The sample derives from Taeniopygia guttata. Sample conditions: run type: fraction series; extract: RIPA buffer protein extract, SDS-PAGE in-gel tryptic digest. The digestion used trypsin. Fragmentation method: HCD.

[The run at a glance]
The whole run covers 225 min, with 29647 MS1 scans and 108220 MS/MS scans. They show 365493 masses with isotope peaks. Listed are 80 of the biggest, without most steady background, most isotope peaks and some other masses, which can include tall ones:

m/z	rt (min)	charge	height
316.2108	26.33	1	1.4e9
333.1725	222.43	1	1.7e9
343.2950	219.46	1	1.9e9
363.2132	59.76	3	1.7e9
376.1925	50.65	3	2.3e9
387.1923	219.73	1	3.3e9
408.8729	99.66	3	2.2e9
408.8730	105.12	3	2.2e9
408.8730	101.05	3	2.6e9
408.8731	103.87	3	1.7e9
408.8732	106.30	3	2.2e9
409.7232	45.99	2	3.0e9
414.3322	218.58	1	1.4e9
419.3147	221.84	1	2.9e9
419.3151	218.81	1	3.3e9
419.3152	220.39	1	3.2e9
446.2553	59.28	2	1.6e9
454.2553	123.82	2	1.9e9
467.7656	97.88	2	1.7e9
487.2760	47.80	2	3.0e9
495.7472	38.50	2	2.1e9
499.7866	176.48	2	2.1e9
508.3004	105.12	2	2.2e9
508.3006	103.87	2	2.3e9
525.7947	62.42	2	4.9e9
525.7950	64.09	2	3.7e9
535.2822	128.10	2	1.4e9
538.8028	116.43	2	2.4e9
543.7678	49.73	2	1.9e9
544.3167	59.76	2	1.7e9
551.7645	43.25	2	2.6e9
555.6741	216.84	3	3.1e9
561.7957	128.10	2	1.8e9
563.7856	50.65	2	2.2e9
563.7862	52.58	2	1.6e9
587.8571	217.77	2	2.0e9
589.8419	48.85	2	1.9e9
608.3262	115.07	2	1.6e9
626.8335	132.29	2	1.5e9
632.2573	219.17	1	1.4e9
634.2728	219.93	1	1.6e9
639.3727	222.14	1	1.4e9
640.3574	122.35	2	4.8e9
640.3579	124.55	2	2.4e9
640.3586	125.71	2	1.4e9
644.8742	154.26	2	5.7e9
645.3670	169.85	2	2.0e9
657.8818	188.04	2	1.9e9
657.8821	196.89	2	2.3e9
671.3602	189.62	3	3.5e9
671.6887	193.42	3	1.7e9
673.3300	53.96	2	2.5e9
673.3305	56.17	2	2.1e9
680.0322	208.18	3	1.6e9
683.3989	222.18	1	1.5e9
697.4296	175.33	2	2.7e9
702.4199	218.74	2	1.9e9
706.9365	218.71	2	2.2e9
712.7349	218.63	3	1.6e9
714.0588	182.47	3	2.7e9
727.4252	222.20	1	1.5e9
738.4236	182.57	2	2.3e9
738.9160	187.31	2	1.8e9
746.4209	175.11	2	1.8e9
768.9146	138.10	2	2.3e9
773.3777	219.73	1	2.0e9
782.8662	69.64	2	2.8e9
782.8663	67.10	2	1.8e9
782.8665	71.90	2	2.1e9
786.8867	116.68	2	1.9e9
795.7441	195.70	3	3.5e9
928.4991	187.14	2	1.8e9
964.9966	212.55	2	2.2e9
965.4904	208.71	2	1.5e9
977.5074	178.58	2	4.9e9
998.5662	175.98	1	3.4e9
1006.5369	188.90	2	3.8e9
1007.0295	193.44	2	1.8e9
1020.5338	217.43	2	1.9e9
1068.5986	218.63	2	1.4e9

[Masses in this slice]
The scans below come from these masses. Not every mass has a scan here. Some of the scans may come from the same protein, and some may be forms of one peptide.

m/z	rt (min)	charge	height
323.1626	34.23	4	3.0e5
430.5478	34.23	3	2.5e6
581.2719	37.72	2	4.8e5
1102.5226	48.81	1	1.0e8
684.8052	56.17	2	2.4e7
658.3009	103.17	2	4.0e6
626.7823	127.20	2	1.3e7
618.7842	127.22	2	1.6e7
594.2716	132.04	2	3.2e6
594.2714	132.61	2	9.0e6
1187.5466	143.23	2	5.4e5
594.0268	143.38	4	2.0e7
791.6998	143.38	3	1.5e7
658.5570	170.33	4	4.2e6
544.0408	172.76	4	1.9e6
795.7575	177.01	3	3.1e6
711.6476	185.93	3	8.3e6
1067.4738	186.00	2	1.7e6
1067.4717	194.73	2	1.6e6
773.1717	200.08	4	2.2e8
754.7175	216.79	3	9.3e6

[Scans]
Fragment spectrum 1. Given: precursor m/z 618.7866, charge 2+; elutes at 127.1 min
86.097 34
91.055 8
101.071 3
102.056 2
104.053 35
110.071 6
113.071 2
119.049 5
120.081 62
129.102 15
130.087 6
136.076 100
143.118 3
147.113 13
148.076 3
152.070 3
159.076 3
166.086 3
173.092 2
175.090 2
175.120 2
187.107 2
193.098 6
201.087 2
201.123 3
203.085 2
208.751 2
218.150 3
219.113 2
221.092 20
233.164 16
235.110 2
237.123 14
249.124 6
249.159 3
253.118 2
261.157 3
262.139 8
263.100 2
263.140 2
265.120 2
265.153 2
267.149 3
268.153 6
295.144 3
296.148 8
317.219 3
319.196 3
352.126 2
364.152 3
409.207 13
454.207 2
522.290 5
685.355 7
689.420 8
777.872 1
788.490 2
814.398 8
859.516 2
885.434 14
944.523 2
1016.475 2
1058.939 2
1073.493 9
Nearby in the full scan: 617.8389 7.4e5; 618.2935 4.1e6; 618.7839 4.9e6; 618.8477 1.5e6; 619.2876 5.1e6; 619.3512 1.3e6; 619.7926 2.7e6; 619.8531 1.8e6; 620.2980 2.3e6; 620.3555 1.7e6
Ranking:
1. YGMAEYLFDK: confident, 99%
Assigned peaks: imm Y = 136.076 | imm F = 120.081 | imm M = 104.053 | imm L/I = 86.097 | b2 = 221.092 | internal LF-CO = 233.164 | y1-H2O = 129.102 | y7 = 885.434 | y3 = 409.207 | y1 = 147.113 | y9 = 1073.493 | y2 = 262.139 | y6 = 814.398 | y5 = 685.355 | a2 = 193.098 | y1-NH3 = 130.087 | y4 = 522.290 | internal LF = 261.157 | internal AEY = 364.152 | y8 = 1016.475 | internal MA-CO = 175.090 | internal AE = 201.087 | internal AE-CO = 173.092 | internal MA = 203.085 | imm E = 102.056 | internal FD = 263.100

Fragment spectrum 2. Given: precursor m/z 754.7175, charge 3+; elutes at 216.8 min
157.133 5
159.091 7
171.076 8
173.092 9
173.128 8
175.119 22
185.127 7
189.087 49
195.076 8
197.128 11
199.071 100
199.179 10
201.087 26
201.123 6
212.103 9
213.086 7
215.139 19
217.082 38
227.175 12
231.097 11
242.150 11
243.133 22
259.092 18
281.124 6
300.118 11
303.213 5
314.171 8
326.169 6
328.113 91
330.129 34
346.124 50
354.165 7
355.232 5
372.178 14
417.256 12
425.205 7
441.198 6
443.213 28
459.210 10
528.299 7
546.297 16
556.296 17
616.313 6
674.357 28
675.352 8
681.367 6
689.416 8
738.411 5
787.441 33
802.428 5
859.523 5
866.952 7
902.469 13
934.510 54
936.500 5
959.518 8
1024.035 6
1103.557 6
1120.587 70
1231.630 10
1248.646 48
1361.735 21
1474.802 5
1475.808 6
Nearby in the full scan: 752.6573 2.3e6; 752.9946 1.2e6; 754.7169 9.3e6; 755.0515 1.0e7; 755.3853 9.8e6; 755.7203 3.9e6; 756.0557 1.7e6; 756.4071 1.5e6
Ranking:
1. DTELAEELLQWFLQENKR: confident, 99%
Assigned peaks: b2-H2O = 199.071 | b3-H2O = 328.113 | y8 = 1120.587 | y7 = 934.510 | b3 = 346.124 | a2 = 189.087 | y9 = 1248.646 | b2 = 217.082 | internal AEE = 330.129 | y6 = 787.441 | internal ELAE = 443.213 | y5 = 674.357 | internal AE = 201.087 | y1 = 175.119 | internal EL = 243.133 | y10 = 1361.735 | internal EL-CO = 215.139 | internal EE = 259.092 | y4 = 546.297 | internal EEL = 372.178 | y14^2 = 902.469 | internal LL = 227.175 | y3 = 417.256 | internal LQ = 242.150 | internal TE = 231.097 | internal LL-CO = 199.179 | y9-NH3 = 1231.630 | b4 = 459.210 | internal AE-CO = 173.092 | internal ELA = 314.171 | internal LA = 185.127 | y13^2 = 866.952 | internal EEL-H2O = 354.165 | imm W = 159.091 | internal TE-H2O = 213.086 | y8-NH3 = 1103.557 | y11 iso1 = 1475.808 | y10^2 = 681.367 | b4-H2O = 441.198 | y9-NH3^2 = 616.313 | internal LLQ = 355.232 | y12^2 = 802.428 | y2 = 303.213 | y11 = 1474.802 | internal LA-CO = 157.133

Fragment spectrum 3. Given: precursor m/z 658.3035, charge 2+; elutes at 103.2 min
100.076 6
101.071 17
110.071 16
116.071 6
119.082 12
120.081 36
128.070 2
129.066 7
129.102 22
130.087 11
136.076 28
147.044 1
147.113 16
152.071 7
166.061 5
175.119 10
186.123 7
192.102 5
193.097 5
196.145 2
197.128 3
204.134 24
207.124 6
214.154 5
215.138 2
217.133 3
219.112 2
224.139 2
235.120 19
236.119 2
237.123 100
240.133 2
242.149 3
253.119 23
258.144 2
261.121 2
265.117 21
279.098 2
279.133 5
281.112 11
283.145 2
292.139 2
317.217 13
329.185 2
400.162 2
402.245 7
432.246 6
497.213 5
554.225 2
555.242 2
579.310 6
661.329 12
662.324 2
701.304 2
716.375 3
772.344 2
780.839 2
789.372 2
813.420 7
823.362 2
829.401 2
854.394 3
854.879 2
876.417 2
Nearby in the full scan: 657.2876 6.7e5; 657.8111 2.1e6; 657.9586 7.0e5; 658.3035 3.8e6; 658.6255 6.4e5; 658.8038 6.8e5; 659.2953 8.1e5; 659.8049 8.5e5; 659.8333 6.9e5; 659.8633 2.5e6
Ranking: no peptide assigned

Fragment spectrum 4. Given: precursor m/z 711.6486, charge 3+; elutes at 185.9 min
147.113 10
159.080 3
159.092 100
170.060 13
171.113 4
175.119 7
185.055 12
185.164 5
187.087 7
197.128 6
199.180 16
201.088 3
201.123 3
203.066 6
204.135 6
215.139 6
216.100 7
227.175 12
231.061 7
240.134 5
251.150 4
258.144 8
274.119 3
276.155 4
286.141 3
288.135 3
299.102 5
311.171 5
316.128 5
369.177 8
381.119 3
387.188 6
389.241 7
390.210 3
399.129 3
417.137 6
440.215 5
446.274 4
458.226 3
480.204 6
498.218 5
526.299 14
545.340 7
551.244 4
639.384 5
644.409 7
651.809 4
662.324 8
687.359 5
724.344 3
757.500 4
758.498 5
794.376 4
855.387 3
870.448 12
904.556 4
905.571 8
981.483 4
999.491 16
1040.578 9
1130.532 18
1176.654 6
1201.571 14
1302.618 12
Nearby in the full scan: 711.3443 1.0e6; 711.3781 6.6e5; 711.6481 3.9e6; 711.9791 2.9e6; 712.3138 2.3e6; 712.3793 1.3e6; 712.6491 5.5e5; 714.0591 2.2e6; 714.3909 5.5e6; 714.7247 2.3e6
Ranking:
1. DDWEN[Deamidated]GLTAMEC[Carbamidomethyl]ALHLEK: fairly confident, 90%
Assigned peaks: imm W = 159.092 | y9 = 1130.532 | y8 = 999.491 | y10 = 1201.571 | y4 = 526.299 | y7 = 870.448 | y11 = 1302.618 | y1 = 147.113 | y2-H2O = 258.144 | y3 = 389.241 | b2 = 231.061 | a2 = 203.066 | internal N[Deamidated]GLT = 387.188 | internal LT-H2O = 197.128 | b3 = 417.137 | internal LT = 215.139 | y5 = 639.384 | internal WE = 316.128 | y11^2 = 651.809 | y2 = 276.155 | y8-H2O = 981.483 | internal GL = 171.113 | internal LH = 251.150 | y14^2 = 794.376 | internal WE-CO = 288.135 | internal N[Deamidated]GL = 286.141 | b3-H2O = 399.129

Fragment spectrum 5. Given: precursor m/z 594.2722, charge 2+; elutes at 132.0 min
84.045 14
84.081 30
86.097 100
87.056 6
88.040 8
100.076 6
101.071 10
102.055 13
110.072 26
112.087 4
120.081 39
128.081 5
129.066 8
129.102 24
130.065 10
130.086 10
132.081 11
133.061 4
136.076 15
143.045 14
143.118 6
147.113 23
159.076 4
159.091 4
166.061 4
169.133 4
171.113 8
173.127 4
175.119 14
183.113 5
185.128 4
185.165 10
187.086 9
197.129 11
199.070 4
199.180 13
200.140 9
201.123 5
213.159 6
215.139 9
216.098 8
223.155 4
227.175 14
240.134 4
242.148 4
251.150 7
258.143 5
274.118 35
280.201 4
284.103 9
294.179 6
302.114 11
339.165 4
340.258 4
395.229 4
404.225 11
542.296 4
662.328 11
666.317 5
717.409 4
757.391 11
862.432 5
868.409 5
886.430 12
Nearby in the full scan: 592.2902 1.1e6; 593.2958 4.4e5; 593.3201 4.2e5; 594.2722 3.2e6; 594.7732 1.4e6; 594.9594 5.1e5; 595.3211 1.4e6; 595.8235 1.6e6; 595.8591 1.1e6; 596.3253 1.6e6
Ranking:
1. DWESQFTFK: confident, 99%
Assigned peaks: imm F = 120.081 | a2 = 274.118 | imm K-NH3 = 84.081 | y1-H2O = 129.102 | y1 = 147.113 | imm E-H2O = 84.045 | imm E = 102.055 | y7 = 886.430 | b2 = 302.114 | y6 = 757.391 | y1-NH3 = 130.086 | imm Q = 101.071 | b2-H2O = 284.103 | a1 = 88.040 | y2 = 294.179 | y4 = 542.296 | y3 = 395.229 | imm W = 159.091

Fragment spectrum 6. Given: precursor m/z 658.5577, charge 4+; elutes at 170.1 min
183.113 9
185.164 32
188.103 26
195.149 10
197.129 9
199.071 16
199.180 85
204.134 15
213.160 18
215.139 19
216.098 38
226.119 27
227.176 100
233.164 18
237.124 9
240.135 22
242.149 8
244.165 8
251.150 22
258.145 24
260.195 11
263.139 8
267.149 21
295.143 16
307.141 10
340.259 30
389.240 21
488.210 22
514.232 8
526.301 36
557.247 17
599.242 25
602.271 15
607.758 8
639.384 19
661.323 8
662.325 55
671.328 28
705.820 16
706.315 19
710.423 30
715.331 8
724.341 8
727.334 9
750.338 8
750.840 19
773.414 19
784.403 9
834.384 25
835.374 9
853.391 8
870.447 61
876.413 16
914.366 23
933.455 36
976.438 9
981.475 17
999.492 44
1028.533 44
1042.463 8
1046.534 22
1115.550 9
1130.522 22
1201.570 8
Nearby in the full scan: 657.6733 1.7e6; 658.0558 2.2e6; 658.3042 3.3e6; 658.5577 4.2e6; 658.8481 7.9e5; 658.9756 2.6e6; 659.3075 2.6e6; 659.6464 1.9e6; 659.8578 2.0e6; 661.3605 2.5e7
Ranking:
1. KPDRDDWEN[Deamidated]GLTAMEC[Carbamidomethyl]ALHLEK at M+2: fairly confident, 90%
Assigned peaks: y7 = 870.447 | y8 = 999.492 | y4 = 526.301 | y6 = 710.423 | y21^3 = 834.384 | b10-NH3^2 = 599.242 | y2-H2O = 258.145 | y9 = 1130.522 | y3 = 389.240 | b13^2 iso1 = 750.840 | b12-NH3^2 = 706.315 | y5 = 639.384 | y9-NH3^2 = 557.247 | y8-H2O = 981.475 | b12-H2O^2 = 705.820 | b6 = 727.334 | b13^2 = 750.338 | y10 = 1201.570 | b8 = 1042.463 | b10^2 = 607.758

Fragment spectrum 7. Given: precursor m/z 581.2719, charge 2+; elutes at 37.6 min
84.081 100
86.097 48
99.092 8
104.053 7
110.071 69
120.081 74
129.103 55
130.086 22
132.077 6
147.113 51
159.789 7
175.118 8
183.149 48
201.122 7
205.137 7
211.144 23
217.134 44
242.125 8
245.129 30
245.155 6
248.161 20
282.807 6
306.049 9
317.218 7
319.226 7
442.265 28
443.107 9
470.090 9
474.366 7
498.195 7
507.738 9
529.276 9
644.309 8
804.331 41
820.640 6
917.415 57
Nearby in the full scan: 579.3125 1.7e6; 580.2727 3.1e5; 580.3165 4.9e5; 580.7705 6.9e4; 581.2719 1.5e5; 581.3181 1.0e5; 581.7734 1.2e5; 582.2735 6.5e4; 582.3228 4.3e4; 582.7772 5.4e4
Ranking:
1. FPLC[Carbamidomethyl]DGSHTK: confident, 99%
Assigned peaks: imm K-NH3 = 84.081 | imm F = 120.081 | imm H = 110.071 | y8 = 917.415 | y1-H2O = 129.103 | y1 = 147.113 | internal PL-CO = 183.149 | imm L/I = 86.097 | a2 = 217.134 | y7 = 804.331 | b2 = 245.129 | internal PL = 211.144 | y1-NH3 = 130.086 | y2 = 248.161 | y5 = 529.276 | y9^2 = 507.738

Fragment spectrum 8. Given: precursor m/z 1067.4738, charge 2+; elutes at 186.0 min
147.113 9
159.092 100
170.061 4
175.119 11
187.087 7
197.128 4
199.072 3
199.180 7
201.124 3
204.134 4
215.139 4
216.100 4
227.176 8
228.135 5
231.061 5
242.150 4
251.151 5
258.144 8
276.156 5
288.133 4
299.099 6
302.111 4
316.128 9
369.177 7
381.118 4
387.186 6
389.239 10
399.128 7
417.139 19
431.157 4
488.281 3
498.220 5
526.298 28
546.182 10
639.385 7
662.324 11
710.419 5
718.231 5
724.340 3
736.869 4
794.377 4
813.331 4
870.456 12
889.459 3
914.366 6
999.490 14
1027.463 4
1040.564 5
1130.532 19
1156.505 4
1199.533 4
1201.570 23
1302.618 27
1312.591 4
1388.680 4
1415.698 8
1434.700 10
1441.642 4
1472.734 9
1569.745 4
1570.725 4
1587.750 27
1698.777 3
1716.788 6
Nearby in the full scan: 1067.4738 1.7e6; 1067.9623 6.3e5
Ranking:
1. DDWEN[Deamidated]GLTAMEC[Carbamidomethyl]ALHLEK at M+1: fairly confident, 90%
Assigned peaks: imm W = 159.092 | y4 = 526.298 | y11 = 1302.618 | y14 = 1587.750 | y10 = 1201.570 | b3 = 417.139 | y9 = 1130.532 | y8 = 999.490 | y7 = 870.456 | b4 = 546.182 | y3 = 389.239 | internal WE = 316.128 | y13 = 1472.734 | y1 = 147.113 | y2-H2O = 258.144 | y12 = 1415.698 | y5 = 639.385 | b3-H2O = 399.128 | y15 = 1716.788 | internal N[Deamidated]GLT = 387.186 | internal LH = 251.151 | y6 = 710.419 | b2 = 231.061 | y2 = 276.156 | b6 = 718.231 | internal LT-H2O = 197.128 | internal LT = 215.139 | internal WE-CO = 288.133 | y14-NH3 = 1570.725 | y14^2 = 794.377 | y13^2 = 736.869 | y14-H2O = 1569.745 | internal DWE = 431.157 | y15-H2O = 1698.777

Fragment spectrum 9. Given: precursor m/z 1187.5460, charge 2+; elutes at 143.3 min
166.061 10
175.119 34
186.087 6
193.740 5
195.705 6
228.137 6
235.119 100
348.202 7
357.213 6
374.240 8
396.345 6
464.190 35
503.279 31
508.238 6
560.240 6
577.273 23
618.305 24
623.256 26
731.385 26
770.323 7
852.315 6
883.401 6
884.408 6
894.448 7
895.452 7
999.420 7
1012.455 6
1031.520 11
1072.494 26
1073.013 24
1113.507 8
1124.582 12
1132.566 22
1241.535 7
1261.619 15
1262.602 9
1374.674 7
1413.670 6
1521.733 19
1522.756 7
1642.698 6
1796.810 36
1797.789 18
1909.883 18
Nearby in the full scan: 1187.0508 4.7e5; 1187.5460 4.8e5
Ranking:
1. NDPHLC[Carbamidomethyl]DFIETHYLDEQVK at M+1: confident, 99%
Assigned peaks: internal PH = 235.119 | y14 = 1796.810 | b4 = 464.190 | y4 = 503.279 | internal PHLC[Carbamidomethyl]D = 623.256 | y17^2 = 1072.494 | y6 = 731.385 | y5 = 618.305 | b5 = 577.273 | y9 = 1132.566 | y12 = 1521.733 | y15 = 1909.883 | y10 = 1261.619 | y8 = 1031.520 | y3 = 374.240 | y11 = 1374.674 | internal PHLC[Carbamidomethyl]DF = 770.323 | internal PHL = 348.202 | b10 = 1241.535 | y7 iso1 = 895.452 | y7 = 894.448 | b7 = 852.315 | y3-NH3 = 357.213 | b13 = 1642.698 | b5-NH3 = 560.240

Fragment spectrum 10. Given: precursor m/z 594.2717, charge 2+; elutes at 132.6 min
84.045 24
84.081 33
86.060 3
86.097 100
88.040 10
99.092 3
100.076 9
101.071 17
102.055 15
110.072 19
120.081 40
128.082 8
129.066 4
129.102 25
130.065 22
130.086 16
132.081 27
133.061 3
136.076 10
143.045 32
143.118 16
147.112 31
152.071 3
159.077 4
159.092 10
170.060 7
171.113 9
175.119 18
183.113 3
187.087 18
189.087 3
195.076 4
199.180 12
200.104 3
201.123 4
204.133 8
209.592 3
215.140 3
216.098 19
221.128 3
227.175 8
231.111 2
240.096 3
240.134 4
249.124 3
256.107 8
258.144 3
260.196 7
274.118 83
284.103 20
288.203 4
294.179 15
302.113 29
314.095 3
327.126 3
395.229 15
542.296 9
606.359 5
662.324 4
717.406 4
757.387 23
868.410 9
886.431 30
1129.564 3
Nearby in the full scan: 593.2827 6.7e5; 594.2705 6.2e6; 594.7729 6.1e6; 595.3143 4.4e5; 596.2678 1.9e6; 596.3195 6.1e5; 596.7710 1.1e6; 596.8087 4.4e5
Same precursor as scan 5. Recurring here: that scan's b2, y1, y2, y3, y4, y6 and y7.
Ranking:
1. DWESQFTFK: confident, 99%
Assigned peaks: a2 = 274.118 | imm F = 120.081 | imm K-NH3 = 84.081 | y1 = 147.112 | y7 = 886.431 | b2 = 302.113 | y1-H2O = 129.102 | imm E-H2O = 84.045 | y6 = 757.387 | b2-H2O = 284.103 | imm Q = 101.071 | y1-NH3 = 130.086 | imm E = 102.055 | y2 = 294.179 | y3 = 395.229 | a1 = 88.040 | imm W = 159.092 | y4 = 542.296

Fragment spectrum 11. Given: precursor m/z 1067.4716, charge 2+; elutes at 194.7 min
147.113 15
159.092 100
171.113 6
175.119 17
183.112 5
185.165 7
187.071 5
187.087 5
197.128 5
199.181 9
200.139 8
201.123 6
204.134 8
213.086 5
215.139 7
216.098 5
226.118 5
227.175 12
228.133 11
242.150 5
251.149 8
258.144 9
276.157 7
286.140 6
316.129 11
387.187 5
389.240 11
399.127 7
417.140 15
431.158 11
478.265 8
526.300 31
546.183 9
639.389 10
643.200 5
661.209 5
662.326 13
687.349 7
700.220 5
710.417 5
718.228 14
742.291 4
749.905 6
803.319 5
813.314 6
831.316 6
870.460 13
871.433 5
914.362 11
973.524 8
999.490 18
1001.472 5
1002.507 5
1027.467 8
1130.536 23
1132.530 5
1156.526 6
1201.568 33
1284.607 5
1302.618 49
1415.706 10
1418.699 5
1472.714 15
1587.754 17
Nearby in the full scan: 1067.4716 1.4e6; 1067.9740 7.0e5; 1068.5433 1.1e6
Ranking:
1. DDWEN[Deamidated]GLTAMEC[Carbamidomethyl]ALHLEK at M+1: fairly confident, 90%
Assigned peaks: imm W = 159.092 | y11 = 1302.618 | y10 = 1201.568 | y4 = 526.300 | y9 = 1130.536 | y8 = 999.490 | y14 = 1587.754 | b3 = 417.140 | y1 = 147.113 | y13 = 1472.714 | b6 = 718.228 | y7 = 870.460 | internal DWE = 431.158 | internal WE = 316.129 | y3 = 389.240 | b8-H2O = 914.362 | y5 = 639.389 | y12 = 1415.706 | b4 = 546.183 | y2-H2O = 258.144 | internal LH = 251.149 | internal LT = 215.139 | y2 = 276.157 | b3-H2O = 399.127 | b7 = 831.316 | internal GL = 171.113 | internal N[Deamidated]GL = 286.140 | b7-H2O = 813.314 | y6 = 710.417 | b6-H2O = 700.220 | a7 = 803.319 | b5-H2O = 643.200 | y11-H2O = 1284.607 | b5 = 661.209 | internal LT-H2O = 197.128 | internal N[Deamidated]GLT = 387.187

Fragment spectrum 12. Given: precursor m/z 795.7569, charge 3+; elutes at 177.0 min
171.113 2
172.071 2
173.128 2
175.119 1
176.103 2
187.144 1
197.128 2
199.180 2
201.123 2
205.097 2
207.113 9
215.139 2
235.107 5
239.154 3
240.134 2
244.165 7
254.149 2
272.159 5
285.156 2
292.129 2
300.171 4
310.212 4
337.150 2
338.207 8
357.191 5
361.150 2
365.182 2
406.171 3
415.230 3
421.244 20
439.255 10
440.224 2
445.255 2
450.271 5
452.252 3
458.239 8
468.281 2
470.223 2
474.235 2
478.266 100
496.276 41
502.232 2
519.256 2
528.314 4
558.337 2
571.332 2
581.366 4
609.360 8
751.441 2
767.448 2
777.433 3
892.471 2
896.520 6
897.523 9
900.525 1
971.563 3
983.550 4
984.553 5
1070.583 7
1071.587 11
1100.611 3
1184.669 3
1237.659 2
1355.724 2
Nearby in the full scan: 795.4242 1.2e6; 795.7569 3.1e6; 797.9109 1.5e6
Ranking:
1. ISGETIFVTAQHEATAGIIGVNR at M+1: fairly confident, 90%
Assigned peaks: y11 = 1100.611 | y10 = 971.563 | y12 = 1237.659 | b2 = 201.123 | a2 = 173.128 | y17^2 = 892.471 | b3-H2O = 240.134 | y4 = 445.255 | b5-H2O = 470.223 | y5 = 558.337 | y1 = 175.119 | y9 = 900.525

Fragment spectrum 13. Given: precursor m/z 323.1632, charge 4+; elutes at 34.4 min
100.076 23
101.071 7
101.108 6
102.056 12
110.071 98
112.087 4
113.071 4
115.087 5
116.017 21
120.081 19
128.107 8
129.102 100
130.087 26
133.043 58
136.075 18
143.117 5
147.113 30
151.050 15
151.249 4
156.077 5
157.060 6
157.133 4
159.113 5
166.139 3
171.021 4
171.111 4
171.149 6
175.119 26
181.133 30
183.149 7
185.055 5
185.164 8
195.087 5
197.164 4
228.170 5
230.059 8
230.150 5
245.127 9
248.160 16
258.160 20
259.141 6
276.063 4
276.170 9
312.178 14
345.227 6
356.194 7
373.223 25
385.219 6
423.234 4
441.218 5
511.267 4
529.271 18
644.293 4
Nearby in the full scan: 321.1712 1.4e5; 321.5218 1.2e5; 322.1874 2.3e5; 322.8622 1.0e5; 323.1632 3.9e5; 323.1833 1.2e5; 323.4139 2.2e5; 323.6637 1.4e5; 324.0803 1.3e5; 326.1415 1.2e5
Compared with scan 7, the neutral mass is about 128.09 Da heavier. The peaks in common include that scan's y1, y2 and y5. Shifted by that mass: that scan's b2 to 373.223 (b3 here).
Ranking:
1. KFPLC[Carbamidomethyl]DGSHTK: confident, 99%
Assigned peaks: y1-H2O = 129.102 | imm H = 110.071 | imm C(cam) = 133.043 | y1 = 147.113 | y1-NH3 = 130.087 | b3 = 373.223 | b2-H2O = 258.160 | imm F = 120.081 | y5 = 529.271 | y2 = 248.160 | b2 = 276.170 | b3-NH3 = 356.194 | y3 = 385.219 | b2-NH3 = 259.141 | a3 = 345.227 | a1 = 101.108 | y2-H2O = 230.150 | y6 = 644.293

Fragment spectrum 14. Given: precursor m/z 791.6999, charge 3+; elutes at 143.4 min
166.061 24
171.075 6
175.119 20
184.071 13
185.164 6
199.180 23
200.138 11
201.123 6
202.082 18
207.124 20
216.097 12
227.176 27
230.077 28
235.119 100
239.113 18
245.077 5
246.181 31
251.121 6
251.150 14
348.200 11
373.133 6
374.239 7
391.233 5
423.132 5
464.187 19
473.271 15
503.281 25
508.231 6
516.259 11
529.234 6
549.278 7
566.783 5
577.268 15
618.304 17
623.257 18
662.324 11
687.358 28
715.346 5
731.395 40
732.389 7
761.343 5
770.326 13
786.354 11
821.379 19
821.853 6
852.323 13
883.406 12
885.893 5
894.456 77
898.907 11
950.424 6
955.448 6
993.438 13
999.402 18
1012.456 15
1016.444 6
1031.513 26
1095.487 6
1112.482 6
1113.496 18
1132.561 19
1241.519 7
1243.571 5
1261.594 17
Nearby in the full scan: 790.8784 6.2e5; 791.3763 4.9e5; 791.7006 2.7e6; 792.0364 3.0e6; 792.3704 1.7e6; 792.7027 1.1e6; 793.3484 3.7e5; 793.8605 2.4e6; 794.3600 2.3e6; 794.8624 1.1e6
Ranking:
1. NDPHLC[Carbamidomethyl]DFIETHYLDEQVK: confident, 99%
Assigned peaks: internal PH = 235.119 | y7 = 894.456 | y6 = 731.395 | y2 = 246.181 | b2 = 230.077 | y8 = 1031.513 | y4 = 503.281 | internal PH-CO = 207.124 | y9 = 1132.561 | b4 = 464.187 | b8 = 999.402 | internal TH = 239.113 | internal PHLC[Carbamidomethyl]D = 623.257 | a2 = 202.082 | y5 = 618.304 | y10 = 1261.594 | b5 = 577.268 | internal HL = 251.150 | internal PHLC[Carbamidomethyl]DF = 770.326 | b7 = 852.323 | y8^2 = 516.259 | internal PHL = 348.200 | y14^2 = 898.907 | a5 = 549.278 | b10 = 1241.519 | y3 = 374.239 | b9 = 1112.482 | y15^2 = 955.448 | internal DEQ = 373.133 | b13^2 = 821.853 | internal PHLC[Carbamidomethyl] = 508.231 | internal C[Carbamidomethyl]DF = 423.132 | internal DE = 245.077 | y9^2 = 566.783

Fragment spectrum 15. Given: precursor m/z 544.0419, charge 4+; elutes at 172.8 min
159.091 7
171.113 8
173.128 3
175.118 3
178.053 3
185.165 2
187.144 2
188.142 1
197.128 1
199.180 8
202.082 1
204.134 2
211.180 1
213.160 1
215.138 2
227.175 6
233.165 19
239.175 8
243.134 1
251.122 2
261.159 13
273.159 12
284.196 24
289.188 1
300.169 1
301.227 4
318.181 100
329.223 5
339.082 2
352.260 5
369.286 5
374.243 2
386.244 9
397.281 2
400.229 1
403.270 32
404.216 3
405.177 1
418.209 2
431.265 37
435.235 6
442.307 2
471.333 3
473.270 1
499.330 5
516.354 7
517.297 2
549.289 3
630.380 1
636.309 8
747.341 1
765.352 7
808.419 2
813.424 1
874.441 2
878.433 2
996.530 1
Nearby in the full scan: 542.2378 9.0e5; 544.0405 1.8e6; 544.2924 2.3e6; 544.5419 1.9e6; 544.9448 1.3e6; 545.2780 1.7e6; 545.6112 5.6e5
Ranking:
1. RKDPELWASVLLESNPYR: fairly confident, 90%
Assigned peaks: y5 = 636.309 | imm W = 159.091 | y6 = 765.352 | y3 = 435.235 | y1 = 175.118 | y7 = 878.433 | y3-NH3 = 418.209 | b8 = 996.530 | y6-H2O = 747.341 | b3 = 400.229

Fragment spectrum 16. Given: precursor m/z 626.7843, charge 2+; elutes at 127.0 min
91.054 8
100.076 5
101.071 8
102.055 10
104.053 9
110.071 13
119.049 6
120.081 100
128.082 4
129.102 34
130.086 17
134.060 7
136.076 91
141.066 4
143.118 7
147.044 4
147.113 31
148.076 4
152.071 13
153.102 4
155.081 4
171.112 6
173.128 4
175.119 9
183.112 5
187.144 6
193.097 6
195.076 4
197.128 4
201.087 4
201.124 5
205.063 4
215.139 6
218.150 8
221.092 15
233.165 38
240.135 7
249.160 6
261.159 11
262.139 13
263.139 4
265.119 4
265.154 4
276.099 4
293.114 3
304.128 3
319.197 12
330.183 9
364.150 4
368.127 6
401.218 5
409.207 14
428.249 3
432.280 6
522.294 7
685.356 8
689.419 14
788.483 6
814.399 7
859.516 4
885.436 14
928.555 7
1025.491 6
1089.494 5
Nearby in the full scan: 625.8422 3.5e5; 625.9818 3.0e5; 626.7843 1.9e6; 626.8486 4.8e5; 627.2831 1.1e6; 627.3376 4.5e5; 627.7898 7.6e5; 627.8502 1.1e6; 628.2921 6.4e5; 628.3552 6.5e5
Relative to scan 1, this peptide measures about 16.00 Da heavier. Recurring here: that scan's b2, y1, y2, y3, y4, y5, y6 and y7. Moved by the same mass: scan 1's y9 to 1089.494.
Ranking:
1. YGM[Oxidation]AEYLFDK: confident, 99%
Assigned peaks: imm F = 120.081 | imm Y = 136.076 | internal LF-CO = 233.165 | y1-H2O = 129.102 | y1 = 147.113 | y1-NH3 = 130.086 | b2 = 221.092 | y7 = 885.436 | y3 = 409.207 | y2 = 262.139 | internal LF = 261.159 | imm E = 102.055 | imm M = 104.053 | y5 = 685.356 | y4 = 522.294 | y6 = 814.399 | y9-CH4SO = 1025.491 | a2 = 193.097 | b3 = 368.127 | y9 = 1089.494 | internal AE = 201.087 | internal GM[Oxidation] = 205.063 | internal AEY = 364.150 | internal EY-CO = 265.119 | internal GM[Oxidation]A = 276.099 | b3-CH4SO = 304.128 | internal EY = 293.114

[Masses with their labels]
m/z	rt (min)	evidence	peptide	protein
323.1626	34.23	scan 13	KFPLC[Carbamidomethyl]DGSHTK	CISD1
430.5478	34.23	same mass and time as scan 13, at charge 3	KFPLC[Carbamidomethyl]DGSHTK	CISD1
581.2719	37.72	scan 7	FPLC[Carbamidomethyl]DGSHTK	CISD1
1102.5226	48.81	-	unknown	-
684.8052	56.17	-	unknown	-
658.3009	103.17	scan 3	unknown	-
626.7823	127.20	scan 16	YGM[Oxidation]AEYLFDK	RAB3IL1
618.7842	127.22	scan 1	YGMAEYLFDK	RAB3IL1
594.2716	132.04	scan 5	DWESQFTFK	PGRMC1
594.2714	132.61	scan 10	DWESQFTFK	PGRMC1
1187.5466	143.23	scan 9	NDPHLC[Carbamidomethyl]DFIETHYLDEQVK at M+1	RAB3IL1
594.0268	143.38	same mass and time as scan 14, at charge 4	NDPHLC[Carbamidomethyl]DFIETHYLDEQVK	RAB3IL1
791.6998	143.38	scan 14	NDPHLC[Carbamidomethyl]DFIETHYLDEQVK	RAB3IL1
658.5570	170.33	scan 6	KPDRDDWEN[Deamidated]GLTAMEC[Carbamidomethyl]ALHLEK at M+2	RAB3IL1
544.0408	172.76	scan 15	RKDPELWASVLLESNPYR	CLTC
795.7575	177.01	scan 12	ISGETIFVTAQHEATAGIIGVNR at M+1	CLTC
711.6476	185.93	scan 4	DDWEN[Deamidated]GLTAMEC[Carbamidomethyl]ALHLEK	RAB3IL1
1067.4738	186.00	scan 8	DDWEN[Deamidated]GLTAMEC[Carbamidomethyl]ALHLEK at M+1	RAB3IL1
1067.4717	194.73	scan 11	DDWEN[Deamidated]GLTAMEC[Carbamidomethyl]ALHLEK at M+1	RAB3IL1
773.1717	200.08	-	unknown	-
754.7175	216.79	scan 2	DTELAEELLQWFLQENKR	CLTC

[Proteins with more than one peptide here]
- Scans 1, 4, 6, 8, 9, 11, 14 and 16: 4 peptides of Ferritin (RAB3IL1, B5G472). These scans cover residues 87-108, 125-143 and 163-172 of its 180 residues.
- Scans 2, 12 and 15: 3 peptides of Clathrin heavy chain (CLTC, H0ZWF8). These scans cover residues 298-320, 950-967 and 1546-1563 of its 1682 residues.
- Scans 7 and 13: 2 peptides of CDGSH iron-sulfur domain-containing protein 2 (CISD1, A0A674GBV7). These scans cover residues 112-122 of its 141 residues.